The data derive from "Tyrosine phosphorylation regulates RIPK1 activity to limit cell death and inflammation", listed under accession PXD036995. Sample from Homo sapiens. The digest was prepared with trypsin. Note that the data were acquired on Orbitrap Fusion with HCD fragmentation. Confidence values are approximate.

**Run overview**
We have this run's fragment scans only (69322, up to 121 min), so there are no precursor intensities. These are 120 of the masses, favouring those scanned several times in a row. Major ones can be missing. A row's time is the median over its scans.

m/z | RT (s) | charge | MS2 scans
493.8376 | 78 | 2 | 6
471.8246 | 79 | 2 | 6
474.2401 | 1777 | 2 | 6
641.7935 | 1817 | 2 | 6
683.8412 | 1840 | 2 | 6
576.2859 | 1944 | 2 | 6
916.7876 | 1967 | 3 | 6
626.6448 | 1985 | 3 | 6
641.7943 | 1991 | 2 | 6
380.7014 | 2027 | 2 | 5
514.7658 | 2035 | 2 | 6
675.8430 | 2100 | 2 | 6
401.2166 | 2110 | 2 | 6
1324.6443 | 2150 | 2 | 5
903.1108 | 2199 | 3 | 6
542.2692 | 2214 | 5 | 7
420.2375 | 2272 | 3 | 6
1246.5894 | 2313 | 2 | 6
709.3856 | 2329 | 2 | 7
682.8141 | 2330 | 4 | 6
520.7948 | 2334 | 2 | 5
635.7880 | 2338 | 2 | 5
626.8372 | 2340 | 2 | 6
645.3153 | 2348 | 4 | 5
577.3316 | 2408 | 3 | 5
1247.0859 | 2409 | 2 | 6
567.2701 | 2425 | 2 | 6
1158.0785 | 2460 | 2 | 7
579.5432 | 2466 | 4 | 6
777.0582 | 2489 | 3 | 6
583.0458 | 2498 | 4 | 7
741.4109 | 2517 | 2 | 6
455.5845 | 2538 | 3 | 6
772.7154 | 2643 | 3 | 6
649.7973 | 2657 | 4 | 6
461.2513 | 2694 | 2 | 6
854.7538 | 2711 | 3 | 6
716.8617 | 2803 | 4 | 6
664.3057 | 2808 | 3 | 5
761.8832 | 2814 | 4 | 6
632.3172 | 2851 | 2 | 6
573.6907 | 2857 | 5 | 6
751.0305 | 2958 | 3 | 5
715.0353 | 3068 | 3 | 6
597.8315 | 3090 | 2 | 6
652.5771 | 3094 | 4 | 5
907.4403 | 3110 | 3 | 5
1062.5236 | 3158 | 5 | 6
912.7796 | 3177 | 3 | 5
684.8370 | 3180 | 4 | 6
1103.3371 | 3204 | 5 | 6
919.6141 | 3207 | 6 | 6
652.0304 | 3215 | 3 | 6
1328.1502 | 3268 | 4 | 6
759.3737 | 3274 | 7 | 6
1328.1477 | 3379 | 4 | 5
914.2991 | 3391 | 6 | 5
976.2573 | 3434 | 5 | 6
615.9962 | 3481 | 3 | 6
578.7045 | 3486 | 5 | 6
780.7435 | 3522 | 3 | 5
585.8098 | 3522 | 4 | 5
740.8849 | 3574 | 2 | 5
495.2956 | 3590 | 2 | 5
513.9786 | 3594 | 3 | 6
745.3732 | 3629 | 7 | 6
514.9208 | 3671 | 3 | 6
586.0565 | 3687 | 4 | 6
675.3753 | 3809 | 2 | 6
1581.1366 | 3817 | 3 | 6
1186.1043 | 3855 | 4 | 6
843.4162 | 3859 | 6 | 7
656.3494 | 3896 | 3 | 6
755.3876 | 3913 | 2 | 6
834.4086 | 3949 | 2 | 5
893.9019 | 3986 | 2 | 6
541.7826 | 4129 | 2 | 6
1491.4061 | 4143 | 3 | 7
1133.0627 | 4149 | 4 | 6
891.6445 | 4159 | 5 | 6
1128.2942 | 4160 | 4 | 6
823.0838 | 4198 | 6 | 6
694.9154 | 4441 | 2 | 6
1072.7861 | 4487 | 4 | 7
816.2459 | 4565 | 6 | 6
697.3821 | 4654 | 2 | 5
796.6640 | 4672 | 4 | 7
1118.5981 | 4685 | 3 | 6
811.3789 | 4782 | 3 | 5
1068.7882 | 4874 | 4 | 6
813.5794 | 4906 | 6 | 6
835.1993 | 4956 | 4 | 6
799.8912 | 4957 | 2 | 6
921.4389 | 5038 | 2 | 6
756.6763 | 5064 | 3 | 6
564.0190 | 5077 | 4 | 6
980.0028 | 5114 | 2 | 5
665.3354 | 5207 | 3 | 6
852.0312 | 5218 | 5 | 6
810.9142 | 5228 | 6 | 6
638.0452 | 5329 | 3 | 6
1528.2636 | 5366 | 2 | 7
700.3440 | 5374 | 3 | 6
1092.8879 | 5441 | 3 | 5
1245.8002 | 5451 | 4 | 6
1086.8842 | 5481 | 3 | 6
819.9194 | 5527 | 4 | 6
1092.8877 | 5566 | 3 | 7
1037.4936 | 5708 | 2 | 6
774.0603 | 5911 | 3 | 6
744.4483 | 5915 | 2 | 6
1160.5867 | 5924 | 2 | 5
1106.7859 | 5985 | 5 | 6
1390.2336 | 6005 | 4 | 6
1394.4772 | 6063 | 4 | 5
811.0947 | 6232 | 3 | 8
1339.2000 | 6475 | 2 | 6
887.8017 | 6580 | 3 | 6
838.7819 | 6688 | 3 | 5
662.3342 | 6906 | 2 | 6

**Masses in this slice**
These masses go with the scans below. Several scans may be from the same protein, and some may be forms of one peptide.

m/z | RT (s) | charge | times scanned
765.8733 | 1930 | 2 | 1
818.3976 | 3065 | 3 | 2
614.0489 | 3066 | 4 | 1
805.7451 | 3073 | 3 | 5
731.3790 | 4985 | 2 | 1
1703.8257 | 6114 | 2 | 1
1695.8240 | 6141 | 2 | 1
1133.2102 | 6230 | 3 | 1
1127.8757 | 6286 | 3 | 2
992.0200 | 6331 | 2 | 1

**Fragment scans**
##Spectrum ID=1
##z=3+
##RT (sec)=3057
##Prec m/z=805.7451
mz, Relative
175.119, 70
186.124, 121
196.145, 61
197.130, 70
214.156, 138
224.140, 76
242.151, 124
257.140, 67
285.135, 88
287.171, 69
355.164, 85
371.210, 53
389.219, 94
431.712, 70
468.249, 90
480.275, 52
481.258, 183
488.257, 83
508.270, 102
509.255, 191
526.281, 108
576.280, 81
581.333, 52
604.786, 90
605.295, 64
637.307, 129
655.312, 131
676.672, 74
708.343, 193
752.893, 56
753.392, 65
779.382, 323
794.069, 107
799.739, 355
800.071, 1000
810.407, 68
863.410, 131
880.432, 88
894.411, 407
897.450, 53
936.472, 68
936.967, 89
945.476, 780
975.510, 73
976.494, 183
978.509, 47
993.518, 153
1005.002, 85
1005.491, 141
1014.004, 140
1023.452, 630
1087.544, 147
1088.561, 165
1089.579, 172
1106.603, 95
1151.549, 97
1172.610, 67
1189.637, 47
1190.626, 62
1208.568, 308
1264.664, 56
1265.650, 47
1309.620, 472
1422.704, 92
Marked peaks: 175.119 y(1)+ +R | 637.307 y(5)+ | 708.343 y(6)+ +A | 779.382 y(7)+ +A | 894.411 y(8)+ +D | 1023.452 y(9)+ +E | 1151.549 y(10)+ +K | 576.280 y(10)++ | 1208.568 y(11)+ +G | 604.786 y(11)++ | 1309.620 y(12)+ +T | 655.312 y(12)++ | 1422.704 y(13)+ +I | 945.476 y(17)++ | 1014.004 y(18)++ +H | 1087.544 y(19)++ +F | 242.151 b(2)+ +QL | 389.219 b(3)+ +F | 526.281 b(4)+ +H | 880.432 b(7)+ +PEQ | 993.518 b(8)+ +L | 1106.603 b(9)+ +I | 1264.664 b(11)+ +TG | 936.472 y(17)-H2O++ | 936.967 y(17)-NH3++ | 1005.002 y(18)-H2O++ | 1005.491 y(18)-NH3++ | 224.140 b(2)-H2O+ | 371.210 b(3)-H2O+ | 508.270 b(4)-H2O+ | 509.255 b(4)-NH3+ | 863.410 b(7)-NH3+ | 431.712 b(7)-H2O++ | 975.510 b(8)-H2O+ | 976.494 b(8)-NH3+ | 488.257 b(8)-H2O++ | 1089.579 b(9)-NH3+ | 1189.637 b(10)-H2O+ | 1190.626 b(10)-NH3+ | 752.893 b(13)-NH3++ | 810.407 b(14)-NH3++ | 214.156 a(2)+ | 799.739 parent-H2O+++ | 800.071 parent-NH3+++ | 186.124 GK internal | 257.140 FH-CO internal | 285.135 FH internal | 287.171 TGK internal | 355.164 PEQ internal | 468.249 PEQL internal | 581.333 PEQLI internal | 753.392 b(13)-NH3++ iso1
Ranking:
1) QLFHPEQLITGKEDAANNYAR (confidence 99%)
Source protein: Tubulin alpha-1B chain (TUBA1B, P68363) (or a close relative)

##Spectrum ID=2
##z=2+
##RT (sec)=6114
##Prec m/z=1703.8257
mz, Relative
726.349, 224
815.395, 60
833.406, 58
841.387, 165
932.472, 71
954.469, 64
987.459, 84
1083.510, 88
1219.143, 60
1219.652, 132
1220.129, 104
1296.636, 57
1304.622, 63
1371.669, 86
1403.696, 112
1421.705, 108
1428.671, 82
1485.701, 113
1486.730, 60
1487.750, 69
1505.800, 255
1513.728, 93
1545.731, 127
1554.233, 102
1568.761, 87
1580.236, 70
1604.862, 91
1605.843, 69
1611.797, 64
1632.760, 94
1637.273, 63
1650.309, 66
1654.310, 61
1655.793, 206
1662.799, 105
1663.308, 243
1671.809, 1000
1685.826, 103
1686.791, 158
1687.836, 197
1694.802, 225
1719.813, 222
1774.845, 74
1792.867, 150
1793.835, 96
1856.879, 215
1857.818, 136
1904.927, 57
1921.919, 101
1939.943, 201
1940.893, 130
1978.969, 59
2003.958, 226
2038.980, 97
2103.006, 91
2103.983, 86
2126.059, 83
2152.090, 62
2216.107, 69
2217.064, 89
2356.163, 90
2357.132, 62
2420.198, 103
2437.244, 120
Marked peaks: 1371.669 y(13)+ | 1428.671 y(14)+ +G | 1485.701 y(15)+ +G | 1632.760 y(16)+ +F | 1719.813 y(17)+ +S | 1856.879 y(18)+ +H | 2003.958 y(19)+ +F | 2103.006 y(20)+ +V | 2216.107 y(21)+ +L | 2420.198 y(23)+ +GF | 1554.233 y(29)++ | 987.459 b(9)+ | 1304.622 b(12)+ +GFL | 1403.696 b(13)+ +V | 1687.836 b(15)+ +FH | 1774.845 b(16)+ +S | 1921.919 b(17)+ +F | 1978.969 b(18)+ +G | 1296.636 y(12)-H2O+ | 1421.705 y(15)-CH4SO+ | 1792.867 y(18)-CH4SO+ | 1939.943 y(19)-CH4SO+ | 2152.090 y(21)-CH4SO+ | 1545.731 y(29)-NH3++ | 841.387 b(8)-H2O+ | 1904.927 b(17)-NH3+ | 1671.809 parent-CH4SO++ | 1694.802 parent-H2O++
Ranking:
1) LADQC[Carbamidomethyl]TGLQGFLVFHSFGGGTGSGFTSLLM[Oxidation]ER (confidence 90%)
Source protein: Tubulin alpha-1B chain (TUBA1B, P68363) (or a close relative)

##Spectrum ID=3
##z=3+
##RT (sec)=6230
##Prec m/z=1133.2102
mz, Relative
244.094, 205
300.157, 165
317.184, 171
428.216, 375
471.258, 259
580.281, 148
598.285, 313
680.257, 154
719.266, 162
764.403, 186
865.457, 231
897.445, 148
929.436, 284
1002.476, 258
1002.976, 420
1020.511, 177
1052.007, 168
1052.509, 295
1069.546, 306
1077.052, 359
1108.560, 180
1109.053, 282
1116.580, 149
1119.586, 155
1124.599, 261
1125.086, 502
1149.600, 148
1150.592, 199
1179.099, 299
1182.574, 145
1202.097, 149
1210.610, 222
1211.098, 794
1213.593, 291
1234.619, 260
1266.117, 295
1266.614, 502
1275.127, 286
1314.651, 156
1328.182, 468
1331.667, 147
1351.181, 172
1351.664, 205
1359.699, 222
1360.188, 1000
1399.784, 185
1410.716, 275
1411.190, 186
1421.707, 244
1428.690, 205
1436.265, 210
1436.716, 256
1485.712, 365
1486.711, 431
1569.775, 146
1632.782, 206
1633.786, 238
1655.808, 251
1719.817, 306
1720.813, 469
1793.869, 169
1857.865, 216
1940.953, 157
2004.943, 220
Against scan 2, this peptide measures about 9.03 Da lighter. Recurring here: that scan's y(14)+, y(15)+, y(16)+ and y(17)+.
Marked peaks: 764.403 y(6)+ | 865.457 y(7)+ +T | 1069.546 y(9)+ +GF | 1213.593 y(11)+ +GS | 1314.651 y(12)+ +T | 1428.690 y(14)+ +GG | 1485.712 y(15)+ +G | 1632.782 y(16)+ +F | 1719.817 y(17)+ +S | 1002.476 y(19)++ +FH | 1052.007 y(20)++ +V | 1108.560 y(21)++ +L | 1210.610 y(23)++ +GF | 1359.699 y(26)++ +GLQ | 300.157 b(3)+ +LAD | 428.216 b(4)+ +Q | 680.257 b(6)+ +C[Trioxidation]T | 1052.509 y(9)-NH3+ | 1149.600 y(11)-CH4SO+ | 1421.707 y(15)-CH4SO+ | 1655.808 y(17)-CH4SO+ | 1202.097 y(23)-NH3++ | 1266.117 y(24)-NH3++ | 1351.181 y(26)-NH3++ | 1633.786 y(31)-H2O++ | 719.266 b(7)-H2O+ | 1002.976 y(19)++ iso1 | 1109.053 y(21)++ iso1 | 1266.614 y(24)-NH3++ iso1 | 1486.711 y(15)+ iso1 | 1720.813 y(17)+ iso1
Ranking:
1) LADQC[Trioxidation]TGLQGFLVFHSFGGGTGSGFTSLLM[Oxidation]ER (confidence 85%)
2) another sequence or form (confidence 15%)
Source protein: Tubulin alpha-1B chain (TUBA1B, P68363) (or a close relative)

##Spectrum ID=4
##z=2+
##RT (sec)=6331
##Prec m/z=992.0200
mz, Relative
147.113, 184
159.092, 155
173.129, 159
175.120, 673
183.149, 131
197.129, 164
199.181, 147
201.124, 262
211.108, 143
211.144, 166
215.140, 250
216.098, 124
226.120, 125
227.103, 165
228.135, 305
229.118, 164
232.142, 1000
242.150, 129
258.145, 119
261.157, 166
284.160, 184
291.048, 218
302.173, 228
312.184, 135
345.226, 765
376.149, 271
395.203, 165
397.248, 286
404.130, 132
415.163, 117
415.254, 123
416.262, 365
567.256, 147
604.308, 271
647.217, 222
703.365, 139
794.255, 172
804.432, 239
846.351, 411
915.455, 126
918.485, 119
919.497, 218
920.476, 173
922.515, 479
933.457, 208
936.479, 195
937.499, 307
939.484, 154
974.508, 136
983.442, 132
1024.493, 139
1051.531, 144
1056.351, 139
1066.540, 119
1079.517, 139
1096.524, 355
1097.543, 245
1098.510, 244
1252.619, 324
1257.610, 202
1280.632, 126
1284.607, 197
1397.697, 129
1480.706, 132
Marked peaks: 175.120 y(1)+ +R | 232.142 y(2)+ +G | 345.226 y(3)+ +L | 416.262 y(4)+ +A | 567.256 y(5)+ +C[Trioxidation] | 1024.493 y(10)+ | 1284.607 y(12)+ +FL | 201.124 b(2)+ +SI | 302.173 b(3)+ +T | 415.254 b(4)+ +I | 939.484 y(19)-H2O++ | 284.160 b(3)-H2O+ | 397.248 b(4)-H2O+ | 173.129 a(2)+ | 228.135 IGG internal | 242.150 ALG internal | 258.145 LGS internal
Ranking:
1) SITIIGGGFLGSELAC[Trioxidation]ALGR (confidence 90%)
Source protein: Apoptosis-inducing factor 1, mitochondrial (AIFM1, O95831)

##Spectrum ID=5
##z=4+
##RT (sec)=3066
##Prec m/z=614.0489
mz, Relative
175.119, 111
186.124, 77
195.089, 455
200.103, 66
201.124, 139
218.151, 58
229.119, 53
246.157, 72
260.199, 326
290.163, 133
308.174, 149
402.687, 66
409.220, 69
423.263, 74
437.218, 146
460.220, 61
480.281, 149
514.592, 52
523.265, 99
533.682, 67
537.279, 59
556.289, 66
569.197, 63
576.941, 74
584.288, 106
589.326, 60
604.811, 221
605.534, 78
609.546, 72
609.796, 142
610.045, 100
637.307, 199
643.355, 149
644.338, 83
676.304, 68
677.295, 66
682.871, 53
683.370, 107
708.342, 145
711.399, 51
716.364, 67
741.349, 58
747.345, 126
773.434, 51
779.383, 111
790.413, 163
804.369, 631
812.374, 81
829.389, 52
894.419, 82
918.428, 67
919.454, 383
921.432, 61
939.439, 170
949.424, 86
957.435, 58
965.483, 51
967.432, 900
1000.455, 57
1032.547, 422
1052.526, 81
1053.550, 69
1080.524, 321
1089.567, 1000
Marked peaks: 175.119 y(1)+ +R | 246.157 y(2)+ +A | 409.220 y(3)+ +Y | 523.265 y(4)+ +N | 637.307 y(5)+ +N | 708.342 y(6)+ +A | 779.383 y(7)+ +A | 894.419 y(8)+ +D | 1089.567 b(9)-NH3+ | 829.389 b(14)-NH3++ | 957.435 b(17)-NH3++ | 609.546 parent-H2O++++ | 609.796 parent-NH3++++ | 610.045 parent-NH3++++ iso1
Ranking:
1) QLFHPEQLITGKEDAANNYAR plus a potassium ion in place of a proton (+37.956 Da), site not determined (confidence 40%)
2) another sequence or form (confidence 60%)
Source protein: Tubulin alpha-1B chain (TUBA1B, P68363) (or a close relative), if the peptide is right

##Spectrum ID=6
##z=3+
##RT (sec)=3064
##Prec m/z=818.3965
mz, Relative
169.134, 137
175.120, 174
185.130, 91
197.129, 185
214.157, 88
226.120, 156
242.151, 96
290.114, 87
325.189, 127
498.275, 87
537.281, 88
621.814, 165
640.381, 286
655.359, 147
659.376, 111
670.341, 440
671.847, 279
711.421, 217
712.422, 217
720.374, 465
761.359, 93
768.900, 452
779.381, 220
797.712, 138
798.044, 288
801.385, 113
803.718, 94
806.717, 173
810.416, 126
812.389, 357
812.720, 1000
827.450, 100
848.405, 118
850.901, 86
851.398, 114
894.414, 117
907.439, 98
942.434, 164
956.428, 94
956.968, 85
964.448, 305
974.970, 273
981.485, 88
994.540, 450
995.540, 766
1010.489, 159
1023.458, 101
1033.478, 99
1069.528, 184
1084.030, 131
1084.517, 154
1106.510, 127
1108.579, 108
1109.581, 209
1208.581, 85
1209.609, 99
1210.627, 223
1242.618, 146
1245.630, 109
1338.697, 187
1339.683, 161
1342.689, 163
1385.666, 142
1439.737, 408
Marked peaks: 175.120 y(1)+ +R | 779.381 y(7)+ | 894.414 y(8)+ +D | 1023.458 y(9)+ +E | 1208.581 y(11)+ +GK | 964.448 y(17)++ | 1106.510 y(19)++ +FH | 242.151 b(2)+ +QL | 956.968 b(17)-H2O++ | 214.157 a(2)+ | 812.389 parent-H2O+++ | 812.720 parent-NH3+++
Ranking:
1) QLFHPEQLITGKEDAANNYAR with a potassium ion in place of a proton (+37.956 Da) (unlocalised) (confidence 40%)
2) another sequence or form (confidence 60%)
Source protein: Tubulin alpha-1B chain (TUBA1B, P68363) (or a close relative), if the peptide is right

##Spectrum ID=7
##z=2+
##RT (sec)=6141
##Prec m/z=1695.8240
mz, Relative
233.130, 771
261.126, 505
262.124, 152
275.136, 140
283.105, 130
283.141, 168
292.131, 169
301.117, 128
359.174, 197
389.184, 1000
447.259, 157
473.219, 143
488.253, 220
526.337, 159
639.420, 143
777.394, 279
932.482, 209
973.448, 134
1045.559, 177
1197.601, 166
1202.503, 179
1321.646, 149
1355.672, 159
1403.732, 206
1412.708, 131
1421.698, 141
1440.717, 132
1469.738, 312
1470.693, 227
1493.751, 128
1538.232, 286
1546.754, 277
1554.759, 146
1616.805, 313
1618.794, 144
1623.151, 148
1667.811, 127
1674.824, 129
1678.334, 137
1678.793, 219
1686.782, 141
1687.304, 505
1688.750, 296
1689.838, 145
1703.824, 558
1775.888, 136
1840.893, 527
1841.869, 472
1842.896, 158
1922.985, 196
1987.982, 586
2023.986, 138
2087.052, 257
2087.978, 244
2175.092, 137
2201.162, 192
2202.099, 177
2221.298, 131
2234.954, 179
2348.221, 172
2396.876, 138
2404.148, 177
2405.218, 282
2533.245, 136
Against scan 2, this peptide measures about 16.00 Da lighter. Moved by the same mass: that scan's y(13)+ to 1355.672, y(17)+ to 1703.824, y(18)+ to 1840.893, y(19)+ to 1987.982, y(23)+ to 2404.148.
Marked peaks: 1197.601 y(11)+ | 1355.672 y(13)+ +GT | 1412.708 y(14)+ +G | 1616.805 y(16)+ +FG | 1703.824 y(17)+ +S | 1840.893 y(18)+ +H | 1987.982 y(19)+ +F | 2087.052 y(20)+ +V | 2404.148 y(23)+ +GFL | 1403.732 b(13)+ | 1469.738 b(29)-H2O++ | 1686.782 parent-H2O++ | 1687.304 parent-NH3++ | 262.124 FGG internal | 292.131 SFG internal
Ranking:
1) LADQC[Carbamidomethyl]TGLQGFLVFHSFGGGTGSGFTSLLMER (confidence 60%)
2) another sequence or form (confidence 40%)
Source protein: Tubulin alpha-1B chain (TUBA1B, P68363) (or a close relative), if the peptide is right

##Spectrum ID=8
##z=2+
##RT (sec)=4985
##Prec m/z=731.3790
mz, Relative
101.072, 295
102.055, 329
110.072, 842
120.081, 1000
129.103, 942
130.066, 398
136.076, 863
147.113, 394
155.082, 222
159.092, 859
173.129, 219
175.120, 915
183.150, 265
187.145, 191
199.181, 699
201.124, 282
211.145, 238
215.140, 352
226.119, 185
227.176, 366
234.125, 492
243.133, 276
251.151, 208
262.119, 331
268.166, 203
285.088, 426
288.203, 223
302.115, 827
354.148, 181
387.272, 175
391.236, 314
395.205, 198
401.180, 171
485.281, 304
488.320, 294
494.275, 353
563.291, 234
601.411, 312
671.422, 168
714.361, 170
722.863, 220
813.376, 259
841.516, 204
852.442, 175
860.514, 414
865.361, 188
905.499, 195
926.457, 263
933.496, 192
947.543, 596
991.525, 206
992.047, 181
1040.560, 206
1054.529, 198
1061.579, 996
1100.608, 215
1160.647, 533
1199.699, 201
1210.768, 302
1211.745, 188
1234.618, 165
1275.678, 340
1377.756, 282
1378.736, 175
Marked peaks: 175.120 y(1)+ +R | 288.203 y(2)+ +L | 387.272 y(3)+ +V | 488.320 y(4)+ +T | 601.411 y(5)+ +L | 860.514 y(7)+ +QM | 947.543 y(8)+ +S | 1061.579 y(9)+ +N | 1160.647 y(10)+ +V | 1275.678 y(11)+ +D | 302.115 b(2)+ +WD | 401.180 b(3)+ +V | 722.863 parent-NH3++ | 101.072 imm(Q) | 159.092 imm(W)
Ranking:
1) WDVNSQMLTVLR (confidence 90%)
Source protein: MPN domain-containing protein (MPND, Q8N594)

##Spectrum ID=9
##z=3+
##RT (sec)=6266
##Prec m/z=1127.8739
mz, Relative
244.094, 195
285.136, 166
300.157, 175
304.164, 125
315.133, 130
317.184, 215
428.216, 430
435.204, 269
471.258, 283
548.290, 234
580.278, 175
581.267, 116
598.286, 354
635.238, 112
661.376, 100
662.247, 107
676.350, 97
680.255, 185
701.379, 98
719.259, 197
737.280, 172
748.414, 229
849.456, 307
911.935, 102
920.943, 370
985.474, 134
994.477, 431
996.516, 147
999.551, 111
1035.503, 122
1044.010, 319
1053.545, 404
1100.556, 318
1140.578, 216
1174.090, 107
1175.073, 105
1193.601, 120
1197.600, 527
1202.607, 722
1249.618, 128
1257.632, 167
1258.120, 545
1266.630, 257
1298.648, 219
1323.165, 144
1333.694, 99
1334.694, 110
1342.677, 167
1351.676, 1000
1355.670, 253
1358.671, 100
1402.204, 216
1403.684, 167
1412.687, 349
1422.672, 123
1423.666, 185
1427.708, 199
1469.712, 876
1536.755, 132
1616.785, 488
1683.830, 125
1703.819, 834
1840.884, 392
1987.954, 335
Against scan 3, the neutral mass is about 16.01 Da lighter. Shared peaks include scan 3's b(3)+, b(4)+ and b(6)+. Moved by the same mass: that scan's y(7)+ to 849.456, y(9)+ to 1053.545, y(11)+ to 1197.600, y(12)+ to 1298.648, y(14)+ to 1412.687.
Marked peaks: 304.164 y(2)+ +ER | 435.204 y(3)+ +M | 548.290 y(4)+ +L | 661.376 y(5)+ +L | 748.414 y(6)+ +S | 849.456 y(7)+ +T | 996.516 y(8)+ +F | 1053.545 y(9)+ +G | 1140.578 y(10)+ +S | 1197.600 y(11)+ +G | 1298.648 y(12)+ +T | 1355.670 y(13)+ +G | 1412.687 y(14)+ +G | 1469.712 y(15)+ +G | 1616.785 y(16)+ +F | 1703.819 y(17)+ +S | 1840.884 y(18)+ +H | 920.943 y(18)++ | 1987.954 y(19)+ +F | 994.477 y(19)++ | 1044.010 y(20)++ +V | 1100.556 y(21)++ +L | 1174.090 y(22)++ +F | 1202.607 y(23)++ +G | 1266.630 y(24)++ +Q | 1323.165 y(25)++ +L | 1351.676 y(26)++ +G | 1402.204 y(27)++ +T | 300.157 b(3)+ +LAD | 428.216 b(4)+ +Q | 680.255 b(6)+ +C[Trioxidation]T | 737.280 b(7)+ +G | 985.474 b(18)++ | 911.935 y(18)-H2O++ | 1035.503 y(20)-NH3++ | 1193.601 y(23)-H2O++ | 1257.632 y(24)-H2O++ | 1258.120 y(24)-NH3++ | 1342.677 y(26)-H2O++ | 662.247 b(6)-H2O+ | 244.094 DQ internal | 285.136 FH internal | 315.133 ADQ internal
Ranking:
1) LADQC[Trioxidation]TGLQGFLVFHSFGGGTGSGFTSLLMER (confidence 90%)
Source protein: Tubulin alpha-1B chain (TUBA1B, P68363) (or a close relative)

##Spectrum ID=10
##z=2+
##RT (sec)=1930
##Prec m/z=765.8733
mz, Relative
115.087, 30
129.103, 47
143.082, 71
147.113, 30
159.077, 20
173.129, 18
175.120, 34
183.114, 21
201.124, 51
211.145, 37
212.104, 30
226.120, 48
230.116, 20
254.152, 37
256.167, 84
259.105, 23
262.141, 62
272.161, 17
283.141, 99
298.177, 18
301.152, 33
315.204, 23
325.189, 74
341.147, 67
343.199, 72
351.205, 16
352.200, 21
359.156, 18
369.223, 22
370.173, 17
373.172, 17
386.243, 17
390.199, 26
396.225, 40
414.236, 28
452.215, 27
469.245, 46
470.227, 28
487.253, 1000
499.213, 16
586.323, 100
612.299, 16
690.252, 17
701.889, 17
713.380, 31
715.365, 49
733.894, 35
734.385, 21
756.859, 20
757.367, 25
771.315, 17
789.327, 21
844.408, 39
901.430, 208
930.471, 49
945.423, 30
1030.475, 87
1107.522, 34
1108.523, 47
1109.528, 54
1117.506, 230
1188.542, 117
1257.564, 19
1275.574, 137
Marked peaks: 147.113 y(1)+ +K | 262.141 y(2)+ +D | 390.199 y(3)+ +Q | 487.253 y(4)+ +P | 586.323 y(5)+ +V | 715.365 y(6)+ +E | 844.408 y(7)+ +E | 901.430 y(8)+ +G | 1030.475 y(9)+ +E | 1117.506 y(10)+ +S | 1188.542 y(11)+ +A | 1275.574 y(12)+ +S | 143.082 b(2)+ +AA | 256.167 b(3)+ +L | 343.199 b(4)+ +S | 414.236 b(5)+ +A | 945.423 b(10)+ | 129.103 y(1)-H2O+ | 373.172 y(3)-NH3+ | 469.245 y(4)-H2O+ | 470.227 y(4)-NH3+ | 1257.564 y(12)-H2O+ | 325.189 b(4)-H2O+ | 396.225 b(5)-H2O+ | 612.299 b(7)-H2O+ | 115.087 a(2)+ | 315.204 a(4)+ | 386.243 a(5)+ | 756.859 parent-H2O++ | 159.077 SA internal | 173.129 LS-CO internal | 183.114 LS-H2O internal | 201.124 LS internal | 226.120 PQ internal | 254.152 ALS-H2O internal | 272.161 ALS internal | 341.147 PQD internal | 757.367 parent-H2O++ iso1
Ranking:
1) AALSASEGEEVPQDK (confidence 99%)
Source protein: Apoptosis-inducing factor 1, mitochondrial (AIFM1, O95831)

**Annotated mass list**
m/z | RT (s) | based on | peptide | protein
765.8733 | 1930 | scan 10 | AALSASEGEEVPQDK | AIFM1
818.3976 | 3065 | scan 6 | QLFHPEQLITGKEDAANNYAR, carrying a potassium ion in place of a proton (+37.956 Da) at an undetermined site (only a guess) | TUBA1B (or a close relative), if the peptide is right
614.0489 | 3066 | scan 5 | QLFHPEQLITGKEDAANNYAR + a potassium ion in place of a proton (+37.956 Da) (site open) (only a guess) | TUBA1B (or a close relative), if the peptide is right
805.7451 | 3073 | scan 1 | QLFHPEQLITGKEDAANNYAR | TUBA1B (or a close relative)
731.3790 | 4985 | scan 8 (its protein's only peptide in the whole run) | WDVNSQMLTVLR | MPND (rests on one peptide)
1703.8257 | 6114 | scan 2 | LADQC[Carbamidomethyl]TGLQGFLVFHSFGGGTGSGFTSLLM[Oxidation]ER | TUBA1B (or a close relative)
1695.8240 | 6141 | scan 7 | LADQC[Carbamidomethyl]TGLQGFLVFHSFGGGTGSGFTSLLMER (uncertain) | TUBA1B (or a close relative), if the peptide is right
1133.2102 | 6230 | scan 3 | LADQC[Trioxidation]TGLQGFLVFHSFGGGTGSGFTSLLM[Oxidation]ER | TUBA1B (or a close relative)
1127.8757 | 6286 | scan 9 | LADQC[Trioxidation]TGLQGFLVFHSFGGGTGSGFTSLLMER | TUBA1B (or a close relative)
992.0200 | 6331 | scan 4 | SITIIGGGFLGSELAC[Trioxidation]ALGR | AIFM1

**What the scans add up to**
- Scans 1, 2, 3 and 9: 2 peptides of Tubulin alpha-1B chain (TUBA1B, P68363). These scans cover residues 85-105 and 125-156 of its 451 residues. Each could also come from a close relative. Scans 5, 6 and 7 may belong here too.
- Scans 4 and 10: 2 peptides of Apoptosis-inducing factor 1, mitochondrial (AIFM1, O95831). These scans cover residues 113-127 and 302-321 of its 613 residues.